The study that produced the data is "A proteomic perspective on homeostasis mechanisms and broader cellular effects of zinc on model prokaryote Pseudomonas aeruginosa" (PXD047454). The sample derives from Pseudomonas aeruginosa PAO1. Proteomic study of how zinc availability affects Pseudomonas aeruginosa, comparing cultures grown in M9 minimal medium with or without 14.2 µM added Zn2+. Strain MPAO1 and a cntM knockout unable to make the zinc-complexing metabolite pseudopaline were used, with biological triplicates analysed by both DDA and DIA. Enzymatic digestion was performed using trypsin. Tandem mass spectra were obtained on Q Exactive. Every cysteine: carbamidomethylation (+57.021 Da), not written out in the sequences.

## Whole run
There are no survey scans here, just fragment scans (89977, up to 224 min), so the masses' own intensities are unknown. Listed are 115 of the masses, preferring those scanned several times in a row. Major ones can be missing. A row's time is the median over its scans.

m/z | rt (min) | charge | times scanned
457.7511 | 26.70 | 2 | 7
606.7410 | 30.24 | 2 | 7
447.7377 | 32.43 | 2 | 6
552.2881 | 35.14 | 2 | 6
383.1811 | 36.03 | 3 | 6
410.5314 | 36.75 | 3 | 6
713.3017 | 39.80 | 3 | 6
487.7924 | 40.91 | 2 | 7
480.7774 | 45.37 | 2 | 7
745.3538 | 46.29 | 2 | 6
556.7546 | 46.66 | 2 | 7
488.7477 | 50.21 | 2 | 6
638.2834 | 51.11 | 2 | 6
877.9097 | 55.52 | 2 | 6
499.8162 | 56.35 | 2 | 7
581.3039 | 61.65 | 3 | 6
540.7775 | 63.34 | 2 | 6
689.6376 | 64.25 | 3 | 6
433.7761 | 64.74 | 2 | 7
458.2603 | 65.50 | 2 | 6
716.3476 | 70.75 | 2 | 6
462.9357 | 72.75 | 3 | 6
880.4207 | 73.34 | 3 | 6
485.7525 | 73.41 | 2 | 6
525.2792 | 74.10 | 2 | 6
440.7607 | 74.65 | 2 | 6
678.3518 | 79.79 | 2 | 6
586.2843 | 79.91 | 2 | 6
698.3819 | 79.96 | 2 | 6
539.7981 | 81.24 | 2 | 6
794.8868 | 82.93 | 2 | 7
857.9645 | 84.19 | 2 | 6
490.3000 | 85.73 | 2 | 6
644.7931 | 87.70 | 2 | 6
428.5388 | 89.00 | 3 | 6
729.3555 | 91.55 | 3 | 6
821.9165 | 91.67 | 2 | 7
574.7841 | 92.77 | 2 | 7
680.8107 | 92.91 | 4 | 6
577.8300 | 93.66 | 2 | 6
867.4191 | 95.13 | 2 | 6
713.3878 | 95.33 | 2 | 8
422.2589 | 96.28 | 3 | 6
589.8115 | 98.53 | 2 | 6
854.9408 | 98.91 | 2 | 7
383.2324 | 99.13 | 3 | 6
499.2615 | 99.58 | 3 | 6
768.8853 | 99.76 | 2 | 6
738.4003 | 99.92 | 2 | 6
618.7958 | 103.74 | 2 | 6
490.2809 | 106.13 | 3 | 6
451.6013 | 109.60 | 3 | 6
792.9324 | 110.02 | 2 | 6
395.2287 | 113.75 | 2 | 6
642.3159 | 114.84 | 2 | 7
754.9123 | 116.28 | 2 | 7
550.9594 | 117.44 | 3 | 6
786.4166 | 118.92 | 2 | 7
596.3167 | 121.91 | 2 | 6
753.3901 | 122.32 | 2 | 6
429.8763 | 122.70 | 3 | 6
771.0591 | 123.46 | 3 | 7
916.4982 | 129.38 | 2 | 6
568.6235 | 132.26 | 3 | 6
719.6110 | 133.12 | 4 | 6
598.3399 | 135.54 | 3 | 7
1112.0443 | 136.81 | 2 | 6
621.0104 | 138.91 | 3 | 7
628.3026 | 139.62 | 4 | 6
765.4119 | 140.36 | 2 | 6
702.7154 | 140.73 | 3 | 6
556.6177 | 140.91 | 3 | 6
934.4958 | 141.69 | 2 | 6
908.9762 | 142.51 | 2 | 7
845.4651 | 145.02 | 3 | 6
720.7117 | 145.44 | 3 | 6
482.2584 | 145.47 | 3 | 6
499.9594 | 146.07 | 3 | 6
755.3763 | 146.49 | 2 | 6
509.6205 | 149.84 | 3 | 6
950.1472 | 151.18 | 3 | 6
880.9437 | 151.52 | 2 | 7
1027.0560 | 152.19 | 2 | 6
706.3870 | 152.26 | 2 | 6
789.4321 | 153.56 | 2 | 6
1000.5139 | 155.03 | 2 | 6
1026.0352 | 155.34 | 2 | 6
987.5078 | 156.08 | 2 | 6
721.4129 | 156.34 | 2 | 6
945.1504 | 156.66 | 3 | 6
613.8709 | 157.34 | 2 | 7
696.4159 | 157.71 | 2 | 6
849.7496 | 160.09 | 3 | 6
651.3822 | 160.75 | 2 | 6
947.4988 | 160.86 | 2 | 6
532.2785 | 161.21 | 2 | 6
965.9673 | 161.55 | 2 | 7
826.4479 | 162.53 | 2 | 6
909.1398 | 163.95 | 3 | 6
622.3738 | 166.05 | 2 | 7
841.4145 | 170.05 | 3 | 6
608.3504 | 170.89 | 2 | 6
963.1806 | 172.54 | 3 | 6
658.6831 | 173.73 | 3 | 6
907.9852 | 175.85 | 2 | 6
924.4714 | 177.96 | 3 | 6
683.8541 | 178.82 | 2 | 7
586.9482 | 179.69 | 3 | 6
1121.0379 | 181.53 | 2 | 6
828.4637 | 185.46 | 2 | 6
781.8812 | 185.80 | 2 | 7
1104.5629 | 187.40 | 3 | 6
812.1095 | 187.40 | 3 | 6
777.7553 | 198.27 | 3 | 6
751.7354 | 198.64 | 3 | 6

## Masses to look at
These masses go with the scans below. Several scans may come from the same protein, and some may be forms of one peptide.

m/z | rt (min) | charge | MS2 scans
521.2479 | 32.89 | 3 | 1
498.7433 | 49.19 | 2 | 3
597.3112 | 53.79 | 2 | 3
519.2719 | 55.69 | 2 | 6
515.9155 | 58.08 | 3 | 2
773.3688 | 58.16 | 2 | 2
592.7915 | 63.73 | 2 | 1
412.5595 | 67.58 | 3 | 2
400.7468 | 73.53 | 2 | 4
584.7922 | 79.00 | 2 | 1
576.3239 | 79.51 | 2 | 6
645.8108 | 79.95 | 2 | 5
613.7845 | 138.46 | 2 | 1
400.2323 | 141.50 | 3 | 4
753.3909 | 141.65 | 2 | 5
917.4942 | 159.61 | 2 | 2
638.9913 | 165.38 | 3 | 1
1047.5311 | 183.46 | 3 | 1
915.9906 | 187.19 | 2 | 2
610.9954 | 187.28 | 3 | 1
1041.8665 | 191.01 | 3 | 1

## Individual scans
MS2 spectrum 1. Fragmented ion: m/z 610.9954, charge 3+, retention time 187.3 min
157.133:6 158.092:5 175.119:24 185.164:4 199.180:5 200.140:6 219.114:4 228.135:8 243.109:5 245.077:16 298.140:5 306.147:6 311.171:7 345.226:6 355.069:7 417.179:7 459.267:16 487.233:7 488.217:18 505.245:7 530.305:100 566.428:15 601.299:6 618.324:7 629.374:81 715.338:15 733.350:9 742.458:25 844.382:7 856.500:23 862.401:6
Assigned peaks:
  175.119 y1 +R
  345.226 y3 +GL
  459.267 y4 +N
  530.305 y5 +A
  629.374 y6 +V
  742.458 y7 +L
  856.500 y8 +N
  505.245 b5
  618.324 b6 +I
  733.350 b7 +D
  862.401 b8 +E
  158.092 y1-NH3
  417.179 b4-NH3
  487.233 b5-H2O
  488.217 b5-NH3
  601.299 b6-NH3
  715.338 b7-H2O
  844.382 b8-H2O
  200.140 internal LN-CO
  219.114 internal FA
  228.135 internal LN
  243.109 internal ANG
  245.077 internal DE
  306.147 internal ASF
Plausible peptides:
#1 QASFAIDELNLVANGLR (prob. 99%)
From: Probable chemotaxis transducer (wspA, Q9HXT3)

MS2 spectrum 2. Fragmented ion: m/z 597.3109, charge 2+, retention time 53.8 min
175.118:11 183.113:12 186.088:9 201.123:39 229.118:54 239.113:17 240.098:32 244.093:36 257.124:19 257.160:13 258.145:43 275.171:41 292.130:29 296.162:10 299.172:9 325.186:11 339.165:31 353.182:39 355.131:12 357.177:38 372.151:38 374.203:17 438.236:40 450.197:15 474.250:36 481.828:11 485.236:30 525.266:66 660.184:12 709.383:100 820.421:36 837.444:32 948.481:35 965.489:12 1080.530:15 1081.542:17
Assigned peaks:
  275.171 y2 +QK
  438.236 y3 +Y
  525.266 y4 +S
  709.383 y6 +IA
  837.444 y7 +Q
  1080.530 y9 +DQ
  229.118 b2 +LD
  357.177 b3 +Q
  485.236 b4 +Q
  257.160 y2-H2O
  258.145 y2-NH3
  820.421 y7-NH3
  948.481 y8-NH3
  474.250 y8-H2O^2
  339.165 b3-H2O
  201.123 a2
  244.093 internal DQ
  257.124 internal QQ
  292.130 internal YQ
  372.151 internal DQQ
  450.197 internal ASYQ
  1081.542 y9 iso1
Plausible peptides:
#1 LDQQIASYQK (prob. 99%)
From: Probable chemotaxis transducer (wspA, Q9HXT3)

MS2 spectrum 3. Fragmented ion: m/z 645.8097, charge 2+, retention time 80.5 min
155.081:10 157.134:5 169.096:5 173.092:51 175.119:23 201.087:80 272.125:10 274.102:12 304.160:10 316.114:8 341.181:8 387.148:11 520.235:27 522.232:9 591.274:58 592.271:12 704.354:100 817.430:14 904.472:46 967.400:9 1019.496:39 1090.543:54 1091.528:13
Assigned peaks:
  175.119 y1 +R
  304.160 y2 +E
  520.235 y4 +SE
  591.274 y5 +A
  704.354 y6 +L
  817.430 y7 +I
  904.472 y8 +S
  1019.496 y9 +D
  1090.543 y10 +A
  201.087 b2 +AE
  272.125 b3 +A
  387.148 b4 +D
  173.092 a2
  274.102 internal ADS
  316.114 internal EAD
Plausible peptides:
#1 AEADSILASEER (prob. 99%)
From: Probable chemotaxis transducer (wspA, Q9HXT3)

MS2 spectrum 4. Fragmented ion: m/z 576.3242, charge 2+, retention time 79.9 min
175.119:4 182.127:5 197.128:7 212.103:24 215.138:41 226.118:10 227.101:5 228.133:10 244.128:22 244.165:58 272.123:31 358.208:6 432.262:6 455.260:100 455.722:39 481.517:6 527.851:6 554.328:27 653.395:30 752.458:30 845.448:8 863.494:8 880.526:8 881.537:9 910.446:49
Assigned peaks:
  244.165 y2 +PK
  358.208 y3 +N
  455.260 y4 +P
  554.328 y5 +V
  653.395 y6 +V
  752.458 y7 +V
  880.526 y8 +Q
  272.123 b3 +DGV
  863.494 y8-NH3
  244.128 a3
  197.128 internal VP
  212.103 internal PN
  228.133 internal VQ
Plausible peptides:
#1 DGVQVVVPNPK (prob. 99%)
From: Thiosulfate-binding protein (cysP, Q9I3L9)

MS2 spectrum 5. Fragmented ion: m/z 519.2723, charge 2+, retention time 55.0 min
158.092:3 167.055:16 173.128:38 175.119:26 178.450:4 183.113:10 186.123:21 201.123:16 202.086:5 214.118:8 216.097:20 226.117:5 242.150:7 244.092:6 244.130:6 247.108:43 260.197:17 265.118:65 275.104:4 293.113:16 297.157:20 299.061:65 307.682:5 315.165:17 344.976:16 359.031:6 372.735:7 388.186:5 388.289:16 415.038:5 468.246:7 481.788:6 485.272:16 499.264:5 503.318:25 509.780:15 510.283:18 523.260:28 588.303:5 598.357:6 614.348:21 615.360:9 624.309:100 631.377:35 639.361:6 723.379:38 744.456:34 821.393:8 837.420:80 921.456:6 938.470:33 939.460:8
Assigned peaks:
  175.119 y1 +R
  523.260 y4 +NFS
  624.309 y5 +T
  723.379 y6 +V
  837.420 y7 +N
  938.470 y8 +T
  201.123 b2 +VT
  315.165 b3 +N
  158.092 y1-NH3
  183.113 b2-H2O
  297.157 b3-H2O
  173.128 a2
  186.123 internal NV-CO
  214.118 internal NV
  216.097 internal TN
Plausible peptides:
#1 VTNVTNFSR (prob. 99%)
From: Succinate dehydrogenase hydrophobic membrane anchor subunit (sdhD, Q9I3D6)

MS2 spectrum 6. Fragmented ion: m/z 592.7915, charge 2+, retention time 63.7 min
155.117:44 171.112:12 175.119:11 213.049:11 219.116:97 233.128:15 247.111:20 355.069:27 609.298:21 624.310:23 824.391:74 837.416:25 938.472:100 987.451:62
Against scan 5, this peptide measures about 147.04 Da heavier. The peaks in common include that scan's y1, y5, y7 and y8.
Assigned peaks:
  175.119 y1 +R
  624.310 y5
  837.416 y7 +NV
  938.472 y8 +T
  247.111 b2 +M[+15.9949]V
  219.116 a2
Plausible peptides:
#1 M[+15.9949]VTNVTNFSR (prob. 90%)
From: Succinate dehydrogenase hydrophobic membrane anchor subunit (sdhD, Q9I3D6)

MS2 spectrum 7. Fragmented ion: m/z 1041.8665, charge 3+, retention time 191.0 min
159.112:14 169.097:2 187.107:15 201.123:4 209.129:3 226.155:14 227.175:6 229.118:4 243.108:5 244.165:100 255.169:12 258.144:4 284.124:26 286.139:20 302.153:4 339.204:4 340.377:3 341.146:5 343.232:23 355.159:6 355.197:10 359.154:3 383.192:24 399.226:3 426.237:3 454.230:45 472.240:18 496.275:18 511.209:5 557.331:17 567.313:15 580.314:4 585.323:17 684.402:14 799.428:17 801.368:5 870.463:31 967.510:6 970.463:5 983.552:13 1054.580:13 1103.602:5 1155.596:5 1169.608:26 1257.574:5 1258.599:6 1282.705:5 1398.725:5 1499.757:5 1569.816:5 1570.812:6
Assigned peaks:
  244.165 y2 +PK
  343.232 y3 +V
  684.402 y7
  799.428 y8 +D
  870.463 y9 +A
  983.552 y10 +L
  1054.580 y11 +A
  1169.608 y12 +D
  1282.705 y13 +I
  1569.816 y16 +ATD
  187.107 b2 +SV
  472.240 b5 +IDG
  585.323 b6 +L
  967.510 b10
  226.155 y2-H2O
  169.097 b2-H2O
  454.230 b5-H2O
  567.313 b6-H2O
  159.112 a2
  557.331 a6
  201.123 internal ID-CO
  229.118 internal ID
  243.108 internal NQ
  284.124 internal PAD
  286.139 internal IDG
  339.204 internal GLPA
  383.192 internal DGLP
  399.226 internal IDGL
  496.275 internal PADVI
  1570.812 y16 iso1
Plausible peptides:
#1 SVIDGLPADVITMNQATDIDALADNGGLVPK (prob. 90%)
From: Thiosulfate-binding protein (cysP, Q9I3L9)

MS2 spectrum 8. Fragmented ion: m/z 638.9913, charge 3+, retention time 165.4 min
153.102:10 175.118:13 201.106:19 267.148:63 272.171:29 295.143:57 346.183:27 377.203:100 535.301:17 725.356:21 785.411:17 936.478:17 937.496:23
Assigned peaks:
  175.118 y1 +R
  272.171 y2 +P
  936.478 y8
  725.356 y13^2
  295.143 b2 +FF
  267.148 a2
Plausible peptides:
#1 FFVAPMGEVGEVLHEPR picked at isotope +1 (prob. 90%)
From: Protein PilI (pilI, P43502)

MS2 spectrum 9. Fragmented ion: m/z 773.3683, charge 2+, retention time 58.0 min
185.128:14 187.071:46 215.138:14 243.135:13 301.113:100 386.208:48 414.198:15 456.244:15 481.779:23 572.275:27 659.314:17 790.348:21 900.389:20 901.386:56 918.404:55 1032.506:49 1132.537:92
Assigned peaks:
  572.275 y6
  659.314 y7 +S
  790.348 y8 +M
  918.404 y9 +Q
  1132.537 y11 +TI
  187.071 b2 +GE
  301.113 b3 +N
  414.198 b4 +I
  900.389 y9-H2O
  901.386 y9-NH3
  215.138 internal IT
Plausible peptides:
#1 GENITIQMSHGGSSK (prob. 99%)
From: Thiosulfate-binding protein (cysP, Q9I3L9)

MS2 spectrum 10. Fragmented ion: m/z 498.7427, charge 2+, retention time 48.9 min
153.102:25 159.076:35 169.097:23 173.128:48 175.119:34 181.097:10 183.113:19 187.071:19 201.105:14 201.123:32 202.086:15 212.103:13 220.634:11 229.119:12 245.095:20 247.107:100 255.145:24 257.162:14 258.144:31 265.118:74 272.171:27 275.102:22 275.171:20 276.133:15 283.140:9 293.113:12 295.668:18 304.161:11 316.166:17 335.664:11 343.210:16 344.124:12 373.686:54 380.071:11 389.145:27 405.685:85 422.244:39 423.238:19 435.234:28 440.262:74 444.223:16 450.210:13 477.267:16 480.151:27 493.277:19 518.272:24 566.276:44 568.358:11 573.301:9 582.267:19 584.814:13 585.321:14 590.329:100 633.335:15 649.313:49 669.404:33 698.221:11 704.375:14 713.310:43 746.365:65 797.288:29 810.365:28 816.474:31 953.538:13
Assigned peaks:
  275.171 y2 +QK
  422.244 y3 +F
  493.277 y4 +A
  590.329 y5 +P
  295.668 y5^2
  704.375 y6 +N
  293.113 b2 +EY
  257.162 y2-H2O
  258.144 y2-NH3
  573.301 y5-NH3
  275.102 b2-H2O
  389.145 b3-H2O
  265.118 a2
  283.140 internal NPA
  316.166 internal PAF
  444.223 internal PAFQ
Plausible peptides:
#1 EYNPAFQK (prob. 99%)
From: Thiosulfate-binding protein (cysP, Q9I3L9)
Probably co-isolated: LDPSQHFTKPPAR/3 at m/z 498.60, with y1 175.119, b2 229.119, y3 343.210, y4 440.262, y5 568.358, y6 669.404, y7 816.474

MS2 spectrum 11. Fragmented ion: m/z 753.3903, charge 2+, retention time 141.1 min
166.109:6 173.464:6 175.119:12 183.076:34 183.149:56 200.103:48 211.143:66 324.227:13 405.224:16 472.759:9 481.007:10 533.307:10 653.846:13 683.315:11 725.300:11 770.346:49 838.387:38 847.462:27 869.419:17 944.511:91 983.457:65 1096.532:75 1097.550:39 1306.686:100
Assigned peaks:
  175.119 y1 +R
  405.224 y3 +VM
  683.315 y5 +YD
  770.346 y6 +S
  869.419 y7 +V
  983.457 y8 +N
  1096.532 y9 +L
  1306.686 y11 +PL
  653.846 y11^2
  200.103 b2 +AQ
  183.076 b2-NH3
  183.149 internal PL-CO
  211.143 internal PL
  324.227 internal PLL
Plausible peptides:
#1 AQPLLNVSYDVMR (prob. 99%)
From: Thiosulfate-binding protein (cysP, Q9I3L9)

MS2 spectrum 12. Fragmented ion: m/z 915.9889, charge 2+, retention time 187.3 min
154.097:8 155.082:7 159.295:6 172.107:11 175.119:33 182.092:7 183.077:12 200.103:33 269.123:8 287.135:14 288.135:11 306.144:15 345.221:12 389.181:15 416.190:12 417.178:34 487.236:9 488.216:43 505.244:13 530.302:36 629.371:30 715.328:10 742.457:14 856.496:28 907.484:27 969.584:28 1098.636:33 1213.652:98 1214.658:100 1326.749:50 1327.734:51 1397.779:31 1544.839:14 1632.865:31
Same neutral mass as scan 1, at another charge and at about the same time. Shared peaks include scan 1's b5, y1, y3, y5, y6, y7 and y8.
Assigned peaks:
  175.119 y1 +R
  345.221 y3 +GL
  530.302 y5 +AN
  629.371 y6 +V
  742.457 y7 +L
  856.496 y8 +N
  969.584 y9 +L
  1098.636 y10 +E
  1213.652 y11 +D
  1326.749 y12 +I
  1397.779 y13 +A
  1544.839 y14 +F
  200.103 b2 +QA
  287.135 b3 +S
  505.244 b5 +FA
  182.092 b2-H2O
  183.077 b2-NH3
  269.123 b3-H2O
  416.190 b4-H2O
  417.178 b4-NH3
  487.236 b5-H2O
  488.216 b5-NH3
  715.328 b7-H2O
  172.107 a2
  907.484 prec-NH3^2
  288.135 internal ASF-H2O
  306.144 internal ASF
  1214.658 y11 iso1
Plausible peptides:
#1 QASFAIDELNLVANGLR (prob. 99%)
From: Probable chemotaxis transducer (wspA, Q9HXT3)

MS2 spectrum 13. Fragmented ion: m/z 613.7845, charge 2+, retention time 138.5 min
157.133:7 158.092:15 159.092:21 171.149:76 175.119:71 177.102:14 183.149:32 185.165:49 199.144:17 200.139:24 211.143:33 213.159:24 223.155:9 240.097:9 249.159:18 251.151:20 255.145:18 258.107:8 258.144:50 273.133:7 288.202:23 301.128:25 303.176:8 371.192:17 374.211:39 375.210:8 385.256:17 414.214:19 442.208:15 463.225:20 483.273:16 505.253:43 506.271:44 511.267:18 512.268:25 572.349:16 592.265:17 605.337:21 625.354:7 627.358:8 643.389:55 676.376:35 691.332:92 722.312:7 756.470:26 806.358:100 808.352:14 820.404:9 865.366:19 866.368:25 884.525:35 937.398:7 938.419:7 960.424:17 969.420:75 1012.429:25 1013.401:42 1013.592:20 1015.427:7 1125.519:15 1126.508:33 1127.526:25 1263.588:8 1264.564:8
Assigned peaks:
  175.119 y1 +R
  303.176 y2 +Q
  374.211 y3 +A
  505.253 y4 +M
  691.332 y5 +W
  806.358 y6 +D
  969.420 y7 +Y
  258.144 b3 +SGL
  722.312 b6 +YDW
  158.092 y1-NH3
  159.092 imm. W
Plausible peptides:
#1 SGLYDWMAQR (prob. 99%)
From: Succinate dehydrogenase hydrophobic membrane anchor subunit (sdhD, Q9I3D6)

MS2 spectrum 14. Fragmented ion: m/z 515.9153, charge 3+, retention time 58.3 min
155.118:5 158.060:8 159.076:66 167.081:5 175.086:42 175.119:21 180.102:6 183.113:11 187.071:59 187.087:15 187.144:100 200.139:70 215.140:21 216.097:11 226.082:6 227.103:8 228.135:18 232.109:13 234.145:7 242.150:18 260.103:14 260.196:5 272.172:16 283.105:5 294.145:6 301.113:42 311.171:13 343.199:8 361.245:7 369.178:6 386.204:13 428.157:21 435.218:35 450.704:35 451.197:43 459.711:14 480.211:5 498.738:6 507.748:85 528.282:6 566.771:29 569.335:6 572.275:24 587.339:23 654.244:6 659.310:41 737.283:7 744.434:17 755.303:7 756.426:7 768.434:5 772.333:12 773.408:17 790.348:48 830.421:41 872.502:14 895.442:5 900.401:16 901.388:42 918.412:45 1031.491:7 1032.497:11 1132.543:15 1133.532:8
The same neutral mass as scan 9, at another charge and at about the same time. Recurring here: that scan's b2, b3, y6, y7, y8, y9 and y11.
Assigned peaks:
  234.145 y2 +SK
  435.218 y5 +GGS
  572.275 y6 +H
  659.310 y7 +S
  790.348 y8 +M
  918.412 y9 +Q
  459.711 y9^2
  1031.491 y10 +I
  1132.543 y11 +T
  566.771 y11^2
  187.071 b2 +GE
  301.113 b3 +N
  772.333 y8-H2O
  900.401 y9-H2O
  901.388 y9-NH3
  450.704 y9-H2O^2
  451.197 y9-NH3^2
  283.105 b3-H2O
  159.076 a2
  187.144 internal IT-CO
  200.139 internal NI-CO
  215.140 internal IT
  228.135 internal NI
  242.150 internal IQ
  343.199 internal TIQ
Plausible peptides:
#1 GENITIQMSHGGSSK (prob. 99%)
From: Thiosulfate-binding protein (cysP, Q9I3L9)

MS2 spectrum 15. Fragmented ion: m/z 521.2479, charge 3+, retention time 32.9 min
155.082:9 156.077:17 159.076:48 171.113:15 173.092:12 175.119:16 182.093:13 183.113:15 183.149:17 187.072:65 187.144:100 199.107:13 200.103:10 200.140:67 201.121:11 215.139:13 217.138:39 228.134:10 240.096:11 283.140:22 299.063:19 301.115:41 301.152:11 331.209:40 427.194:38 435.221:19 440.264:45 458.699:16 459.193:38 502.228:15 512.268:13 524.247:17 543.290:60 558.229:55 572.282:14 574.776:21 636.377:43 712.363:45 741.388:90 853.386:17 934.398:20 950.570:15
Relative to scan 14, this peptide measures about 16.00 Da heavier. Shared peaks include that scan's b2, b3, y5 and y6. Shifted by that mass, divided by the ion's charge: scan 14's y9 to 934.398, y11^2 to 574.776.
Assigned peaks:
  435.221 y5
  572.282 y6 +H
  934.398 y9 +QM[+15.9949]S
  524.247 y10^2 +I
  574.776 y11^2 +T
  187.072 b2 +GE
  301.115 b3 +N
  458.699 y9-H2O^2
  459.193 y9-NH3^2
  159.076 a2
Plausible peptides:
#1 GENITIQM[+15.9949]SHGGSSK (prob. 99%)
From: Thiosulfate-binding protein (cysP, Q9I3L9)
Probably co-isolated: QATPTPDGVR/2 at m/z 521.27, with y1 175.119, b2 200.103, b3 301.152, y3 331.209, y5 543.290, y7 741.388

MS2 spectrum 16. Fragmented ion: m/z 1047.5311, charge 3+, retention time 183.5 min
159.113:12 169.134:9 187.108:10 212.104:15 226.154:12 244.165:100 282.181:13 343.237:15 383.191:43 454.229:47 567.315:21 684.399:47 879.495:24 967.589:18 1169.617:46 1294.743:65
Assigned peaks:
  244.165 y2 +PK
  343.237 y3 +V
  684.399 y7
  1169.617 y12
  187.108 b2 +SV
  226.154 y2-H2O
  282.181 b3-H2O
  454.229 b5-H2O
  567.315 b6-H2O
  159.113 a2
  383.191 internal DGLP
Plausible peptides:
#1 SVIDGLPADVITM[+15.9949]NQATDIDALADNGGLVPK picked at isotope +1 (prob. 55%)
From: Thiosulfate-binding protein (cysP, Q9I3L9), if the peptide is right

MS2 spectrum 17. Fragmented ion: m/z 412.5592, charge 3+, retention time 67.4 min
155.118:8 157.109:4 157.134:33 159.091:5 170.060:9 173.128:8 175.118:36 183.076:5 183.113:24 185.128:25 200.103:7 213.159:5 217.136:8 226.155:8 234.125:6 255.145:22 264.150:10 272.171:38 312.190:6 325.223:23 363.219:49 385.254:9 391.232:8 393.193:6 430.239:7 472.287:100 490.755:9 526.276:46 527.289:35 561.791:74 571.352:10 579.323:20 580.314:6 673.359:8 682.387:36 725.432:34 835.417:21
Assigned peaks:
  175.118 y1 +R
  272.171 y2 +P
  490.755 y7^2
  526.276 y8^2 +A
  561.791 y9^2 +A
  185.128 b2 +LA
  157.109 y1-H2O
  255.145 y2-NH3
  835.417 y6-NH3
  157.134 a2
Plausible peptides:
#1 LAAQNFYRPR (prob. 65%)
#2 IAAQNFYRPR (prob. 35%)
From: a variant or close relative of Thiosulfate-binding protein (cysP, Q9I3L9)

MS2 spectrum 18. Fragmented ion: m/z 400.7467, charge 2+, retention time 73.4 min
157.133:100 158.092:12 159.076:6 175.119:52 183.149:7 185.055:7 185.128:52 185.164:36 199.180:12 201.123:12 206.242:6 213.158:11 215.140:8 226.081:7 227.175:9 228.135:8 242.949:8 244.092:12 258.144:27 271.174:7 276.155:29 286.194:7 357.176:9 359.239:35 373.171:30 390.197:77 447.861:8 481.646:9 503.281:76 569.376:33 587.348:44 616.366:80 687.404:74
Assigned peaks:
  276.155 y2 +EK
  390.197 y3 +N
  503.281 y4 +L
  616.366 y5 +I
  687.404 y6 +A
  185.128 b2 +LA
  258.144 y2-H2O
  373.171 y3-NH3
  157.133 a2
  199.180 internal IL-CO
  226.081 internal NE-H2O
  227.175 internal IL
  228.135 internal LN
  244.092 internal NE
  357.176 internal LNE
Plausible peptides:
#1 LAILNEK (prob. 99%)
From: Probable chemotaxis transducer (wspA, Q9HXT3)

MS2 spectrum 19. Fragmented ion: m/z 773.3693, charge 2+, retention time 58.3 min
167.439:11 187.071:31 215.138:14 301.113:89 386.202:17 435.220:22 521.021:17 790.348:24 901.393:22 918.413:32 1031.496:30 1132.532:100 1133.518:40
The same neutral mass as scan 14, at another charge and at about the same time. Shared peaks include scan 14's b2, b3, y5, y8, y9, y10 and y11.
Assigned peaks:
  435.220 y5
  790.348 y8 +MSH
  918.413 y9 +Q
  1031.496 y10 +I
  1132.532 y11 +T
  187.071 b2 +GE
  301.113 b3 +N
  901.393 y9-NH3
  215.138 internal IT
Plausible peptides:
#1 GENITIQMSHGGSSK (prob. 99%)
From: Thiosulfate-binding protein (cysP, Q9I3L9)

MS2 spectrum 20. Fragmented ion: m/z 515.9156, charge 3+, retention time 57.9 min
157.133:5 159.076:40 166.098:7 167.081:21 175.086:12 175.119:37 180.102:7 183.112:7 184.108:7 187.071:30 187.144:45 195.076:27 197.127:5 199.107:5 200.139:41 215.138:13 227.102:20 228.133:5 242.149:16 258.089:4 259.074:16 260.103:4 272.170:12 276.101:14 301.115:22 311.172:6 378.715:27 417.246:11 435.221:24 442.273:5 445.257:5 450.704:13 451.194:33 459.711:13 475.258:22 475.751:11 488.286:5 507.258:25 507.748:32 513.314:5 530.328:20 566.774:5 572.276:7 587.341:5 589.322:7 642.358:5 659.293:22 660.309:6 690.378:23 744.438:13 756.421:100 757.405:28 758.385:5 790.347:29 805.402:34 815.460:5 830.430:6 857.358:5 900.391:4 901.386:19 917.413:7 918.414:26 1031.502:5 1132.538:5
The same precursor as scan 14 and at about the same time. The peaks in common include that scan's y5, y6, y8, y9, y9^2, y10, y11 and y11^2.
Assigned peaks:
  435.221 y5
  572.276 y6 +H
  790.347 y8 +MS
  918.414 y9 +Q
  459.711 y9^2
  1031.502 y10 +I
  1132.538 y11 +T
  566.774 y11^2
  187.071 b2 +GE
  301.115 b3 +N
  900.391 y9-H2O
  901.386 y9-NH3
  450.704 y9-H2O^2
  451.194 y9-NH3^2
  159.076 a2
Plausible peptides:
#1 GENITIQMSHGGSSK (prob. 99%)
From: Thiosulfate-binding protein (cysP, Q9I3L9)

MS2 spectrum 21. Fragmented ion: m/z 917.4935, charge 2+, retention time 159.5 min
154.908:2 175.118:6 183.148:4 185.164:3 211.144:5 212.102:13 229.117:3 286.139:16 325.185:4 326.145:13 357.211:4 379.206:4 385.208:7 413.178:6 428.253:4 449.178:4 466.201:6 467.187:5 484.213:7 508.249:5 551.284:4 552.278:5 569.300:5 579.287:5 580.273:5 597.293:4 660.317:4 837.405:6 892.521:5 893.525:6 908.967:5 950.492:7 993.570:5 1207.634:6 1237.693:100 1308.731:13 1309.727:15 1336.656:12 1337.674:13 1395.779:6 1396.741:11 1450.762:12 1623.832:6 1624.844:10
Assigned peaks:
  175.118 y1 +R
  892.521 y8
  993.570 y9 +T
  1237.693 y11 +PF
  1308.731 y12 +A
  1395.779 y13 +S
  1623.832 y15 +NN
  211.144 b2 +LP
  325.185 b3 +N
  597.293 b6 +NSA
  508.249 b5-H2O
  579.287 b6-H2O
  580.273 b6-NH3
  183.148 a2
  569.300 a6
  908.967 prec-NH3^2
  212.102 internal PN
  326.145 internal PNN
  413.178 internal PNNS
  484.213 internal PNNSA
  893.525 y8 iso1
  1309.727 y12 iso1
  1624.844 y15 iso1
Plausible peptides:
#1 LPNNSAPFTSATVFIVR (prob. 99%)
From: Thiosulfate-binding protein (cysP, Q9I3L9)
Probably co-isolated: VGEVIEEKIESIEFGR/2 at m/z 917.49, with b3 286.139, y3 379.206, b4 385.208, y7 837.405, y8 950.492, y10 1207.634

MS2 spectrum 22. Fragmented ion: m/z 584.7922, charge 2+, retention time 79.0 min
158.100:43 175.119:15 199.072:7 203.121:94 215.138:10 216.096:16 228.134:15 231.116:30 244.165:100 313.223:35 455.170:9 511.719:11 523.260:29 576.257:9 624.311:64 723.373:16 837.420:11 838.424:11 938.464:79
Against scan 6, this peptide measures about 16.00 Da lighter. The peaks in common include that scan's y1, y5, y7 and y8. Shifted by that mass: scan 6's b2 to 231.116.
Assigned peaks:
  175.119 y1 +R
  523.260 y4 +NFS
  624.311 y5 +T
  723.373 y6 +V
  837.420 y7 +N
  938.464 y8 +T
  231.116 b2 +MV
  203.121 a2
  216.096 internal TN
  838.424 y7 iso1
Plausible peptides:
#1 MVTNVTNFSR (prob. 99%)
From: Succinate dehydrogenase hydrophobic membrane anchor subunit (sdhD, Q9I3D6)

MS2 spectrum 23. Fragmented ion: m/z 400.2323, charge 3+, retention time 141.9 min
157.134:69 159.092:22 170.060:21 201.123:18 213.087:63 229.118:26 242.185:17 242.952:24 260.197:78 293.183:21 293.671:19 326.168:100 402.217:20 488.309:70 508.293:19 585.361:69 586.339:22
Assigned peaks:
  260.197 y2 +LK
  488.309 y4 +DL
  585.361 y5 +P
  293.183 y5^2
  242.185 y2-H2O
  157.134 a2
  201.123 internal DL-CO
  213.087 internal PD
  229.118 internal DL
  326.168 internal PDL
  159.092 imm. W
Plausible peptides:
#1 ALKDWPDLLK (prob. 90%)
From: Thiosulfate-binding protein (cysP, Q9I3L9)

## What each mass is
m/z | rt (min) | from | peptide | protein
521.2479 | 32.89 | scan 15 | GENITIQM[+15.9949]SHGGSSK | cysP
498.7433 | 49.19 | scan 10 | EYNPAFQK | cysP
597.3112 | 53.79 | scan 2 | LDQQIASYQK | wspA
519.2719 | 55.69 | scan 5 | VTNVTNFSR | sdhD
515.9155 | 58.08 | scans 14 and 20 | GENITIQMSHGGSSK | cysP
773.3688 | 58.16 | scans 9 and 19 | GENITIQMSHGGSSK | cysP
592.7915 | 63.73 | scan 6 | M[+15.9949]VTNVTNFSR | sdhD
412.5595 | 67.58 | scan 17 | LAAQNFYRPR (I or L uncertain) | a variant or close relative of cysP
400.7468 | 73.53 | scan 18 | LAILNEK | wspA
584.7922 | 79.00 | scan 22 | MVTNVTNFSR | sdhD
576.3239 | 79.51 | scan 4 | DGVQVVVPNPK | cysP
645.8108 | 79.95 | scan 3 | AEADSILASEER | wspA
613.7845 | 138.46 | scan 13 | SGLYDWMAQR | sdhD
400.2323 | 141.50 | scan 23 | ALKDWPDLLK | cysP
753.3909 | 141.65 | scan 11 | AQPLLNVSYDVMR | cysP
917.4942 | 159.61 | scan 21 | LPNNSAPFTSATVFIVR | cysP
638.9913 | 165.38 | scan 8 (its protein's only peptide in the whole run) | FFVAPMGEVGEVLHEPR picked at isotope +1 | pilI (rests on one peptide)
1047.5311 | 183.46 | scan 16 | SVIDGLPADVITM[+15.9949]NQATDIDALADNGGLVPK picked at isotope +1 (uncertain) | cysP, if the peptide is right
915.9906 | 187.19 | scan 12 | QASFAIDELNLVANGLR | wspA
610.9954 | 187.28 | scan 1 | QASFAIDELNLVANGLR | wspA
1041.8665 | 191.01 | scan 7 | SVIDGLPADVITMNQATDIDALADNGGLVPK | cysP

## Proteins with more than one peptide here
- Scans 1, 2, 3, 12 and 18: 4 peptides of Probable chemotaxis transducer (wspA, Q9HXT3). These scans cover residues 82-103, 362-368 and 518-534 of its 542 residues.
- Scans 4, 7, 9, 10, 11, 14, 15, 17, 19, 20, 21 and 23: 8 peptides of Thiosulfate-binding protein (cysP, Q9I3L9) or of its close relatives. Scan 16 may belong here too.
- Scans 5, 6, 13 and 22: 3 peptides of Succinate dehydrogenase hydrophobic membrane anchor subunit (sdhD, Q9I3D6). These scans cover residues 1-20 of its 122 residues.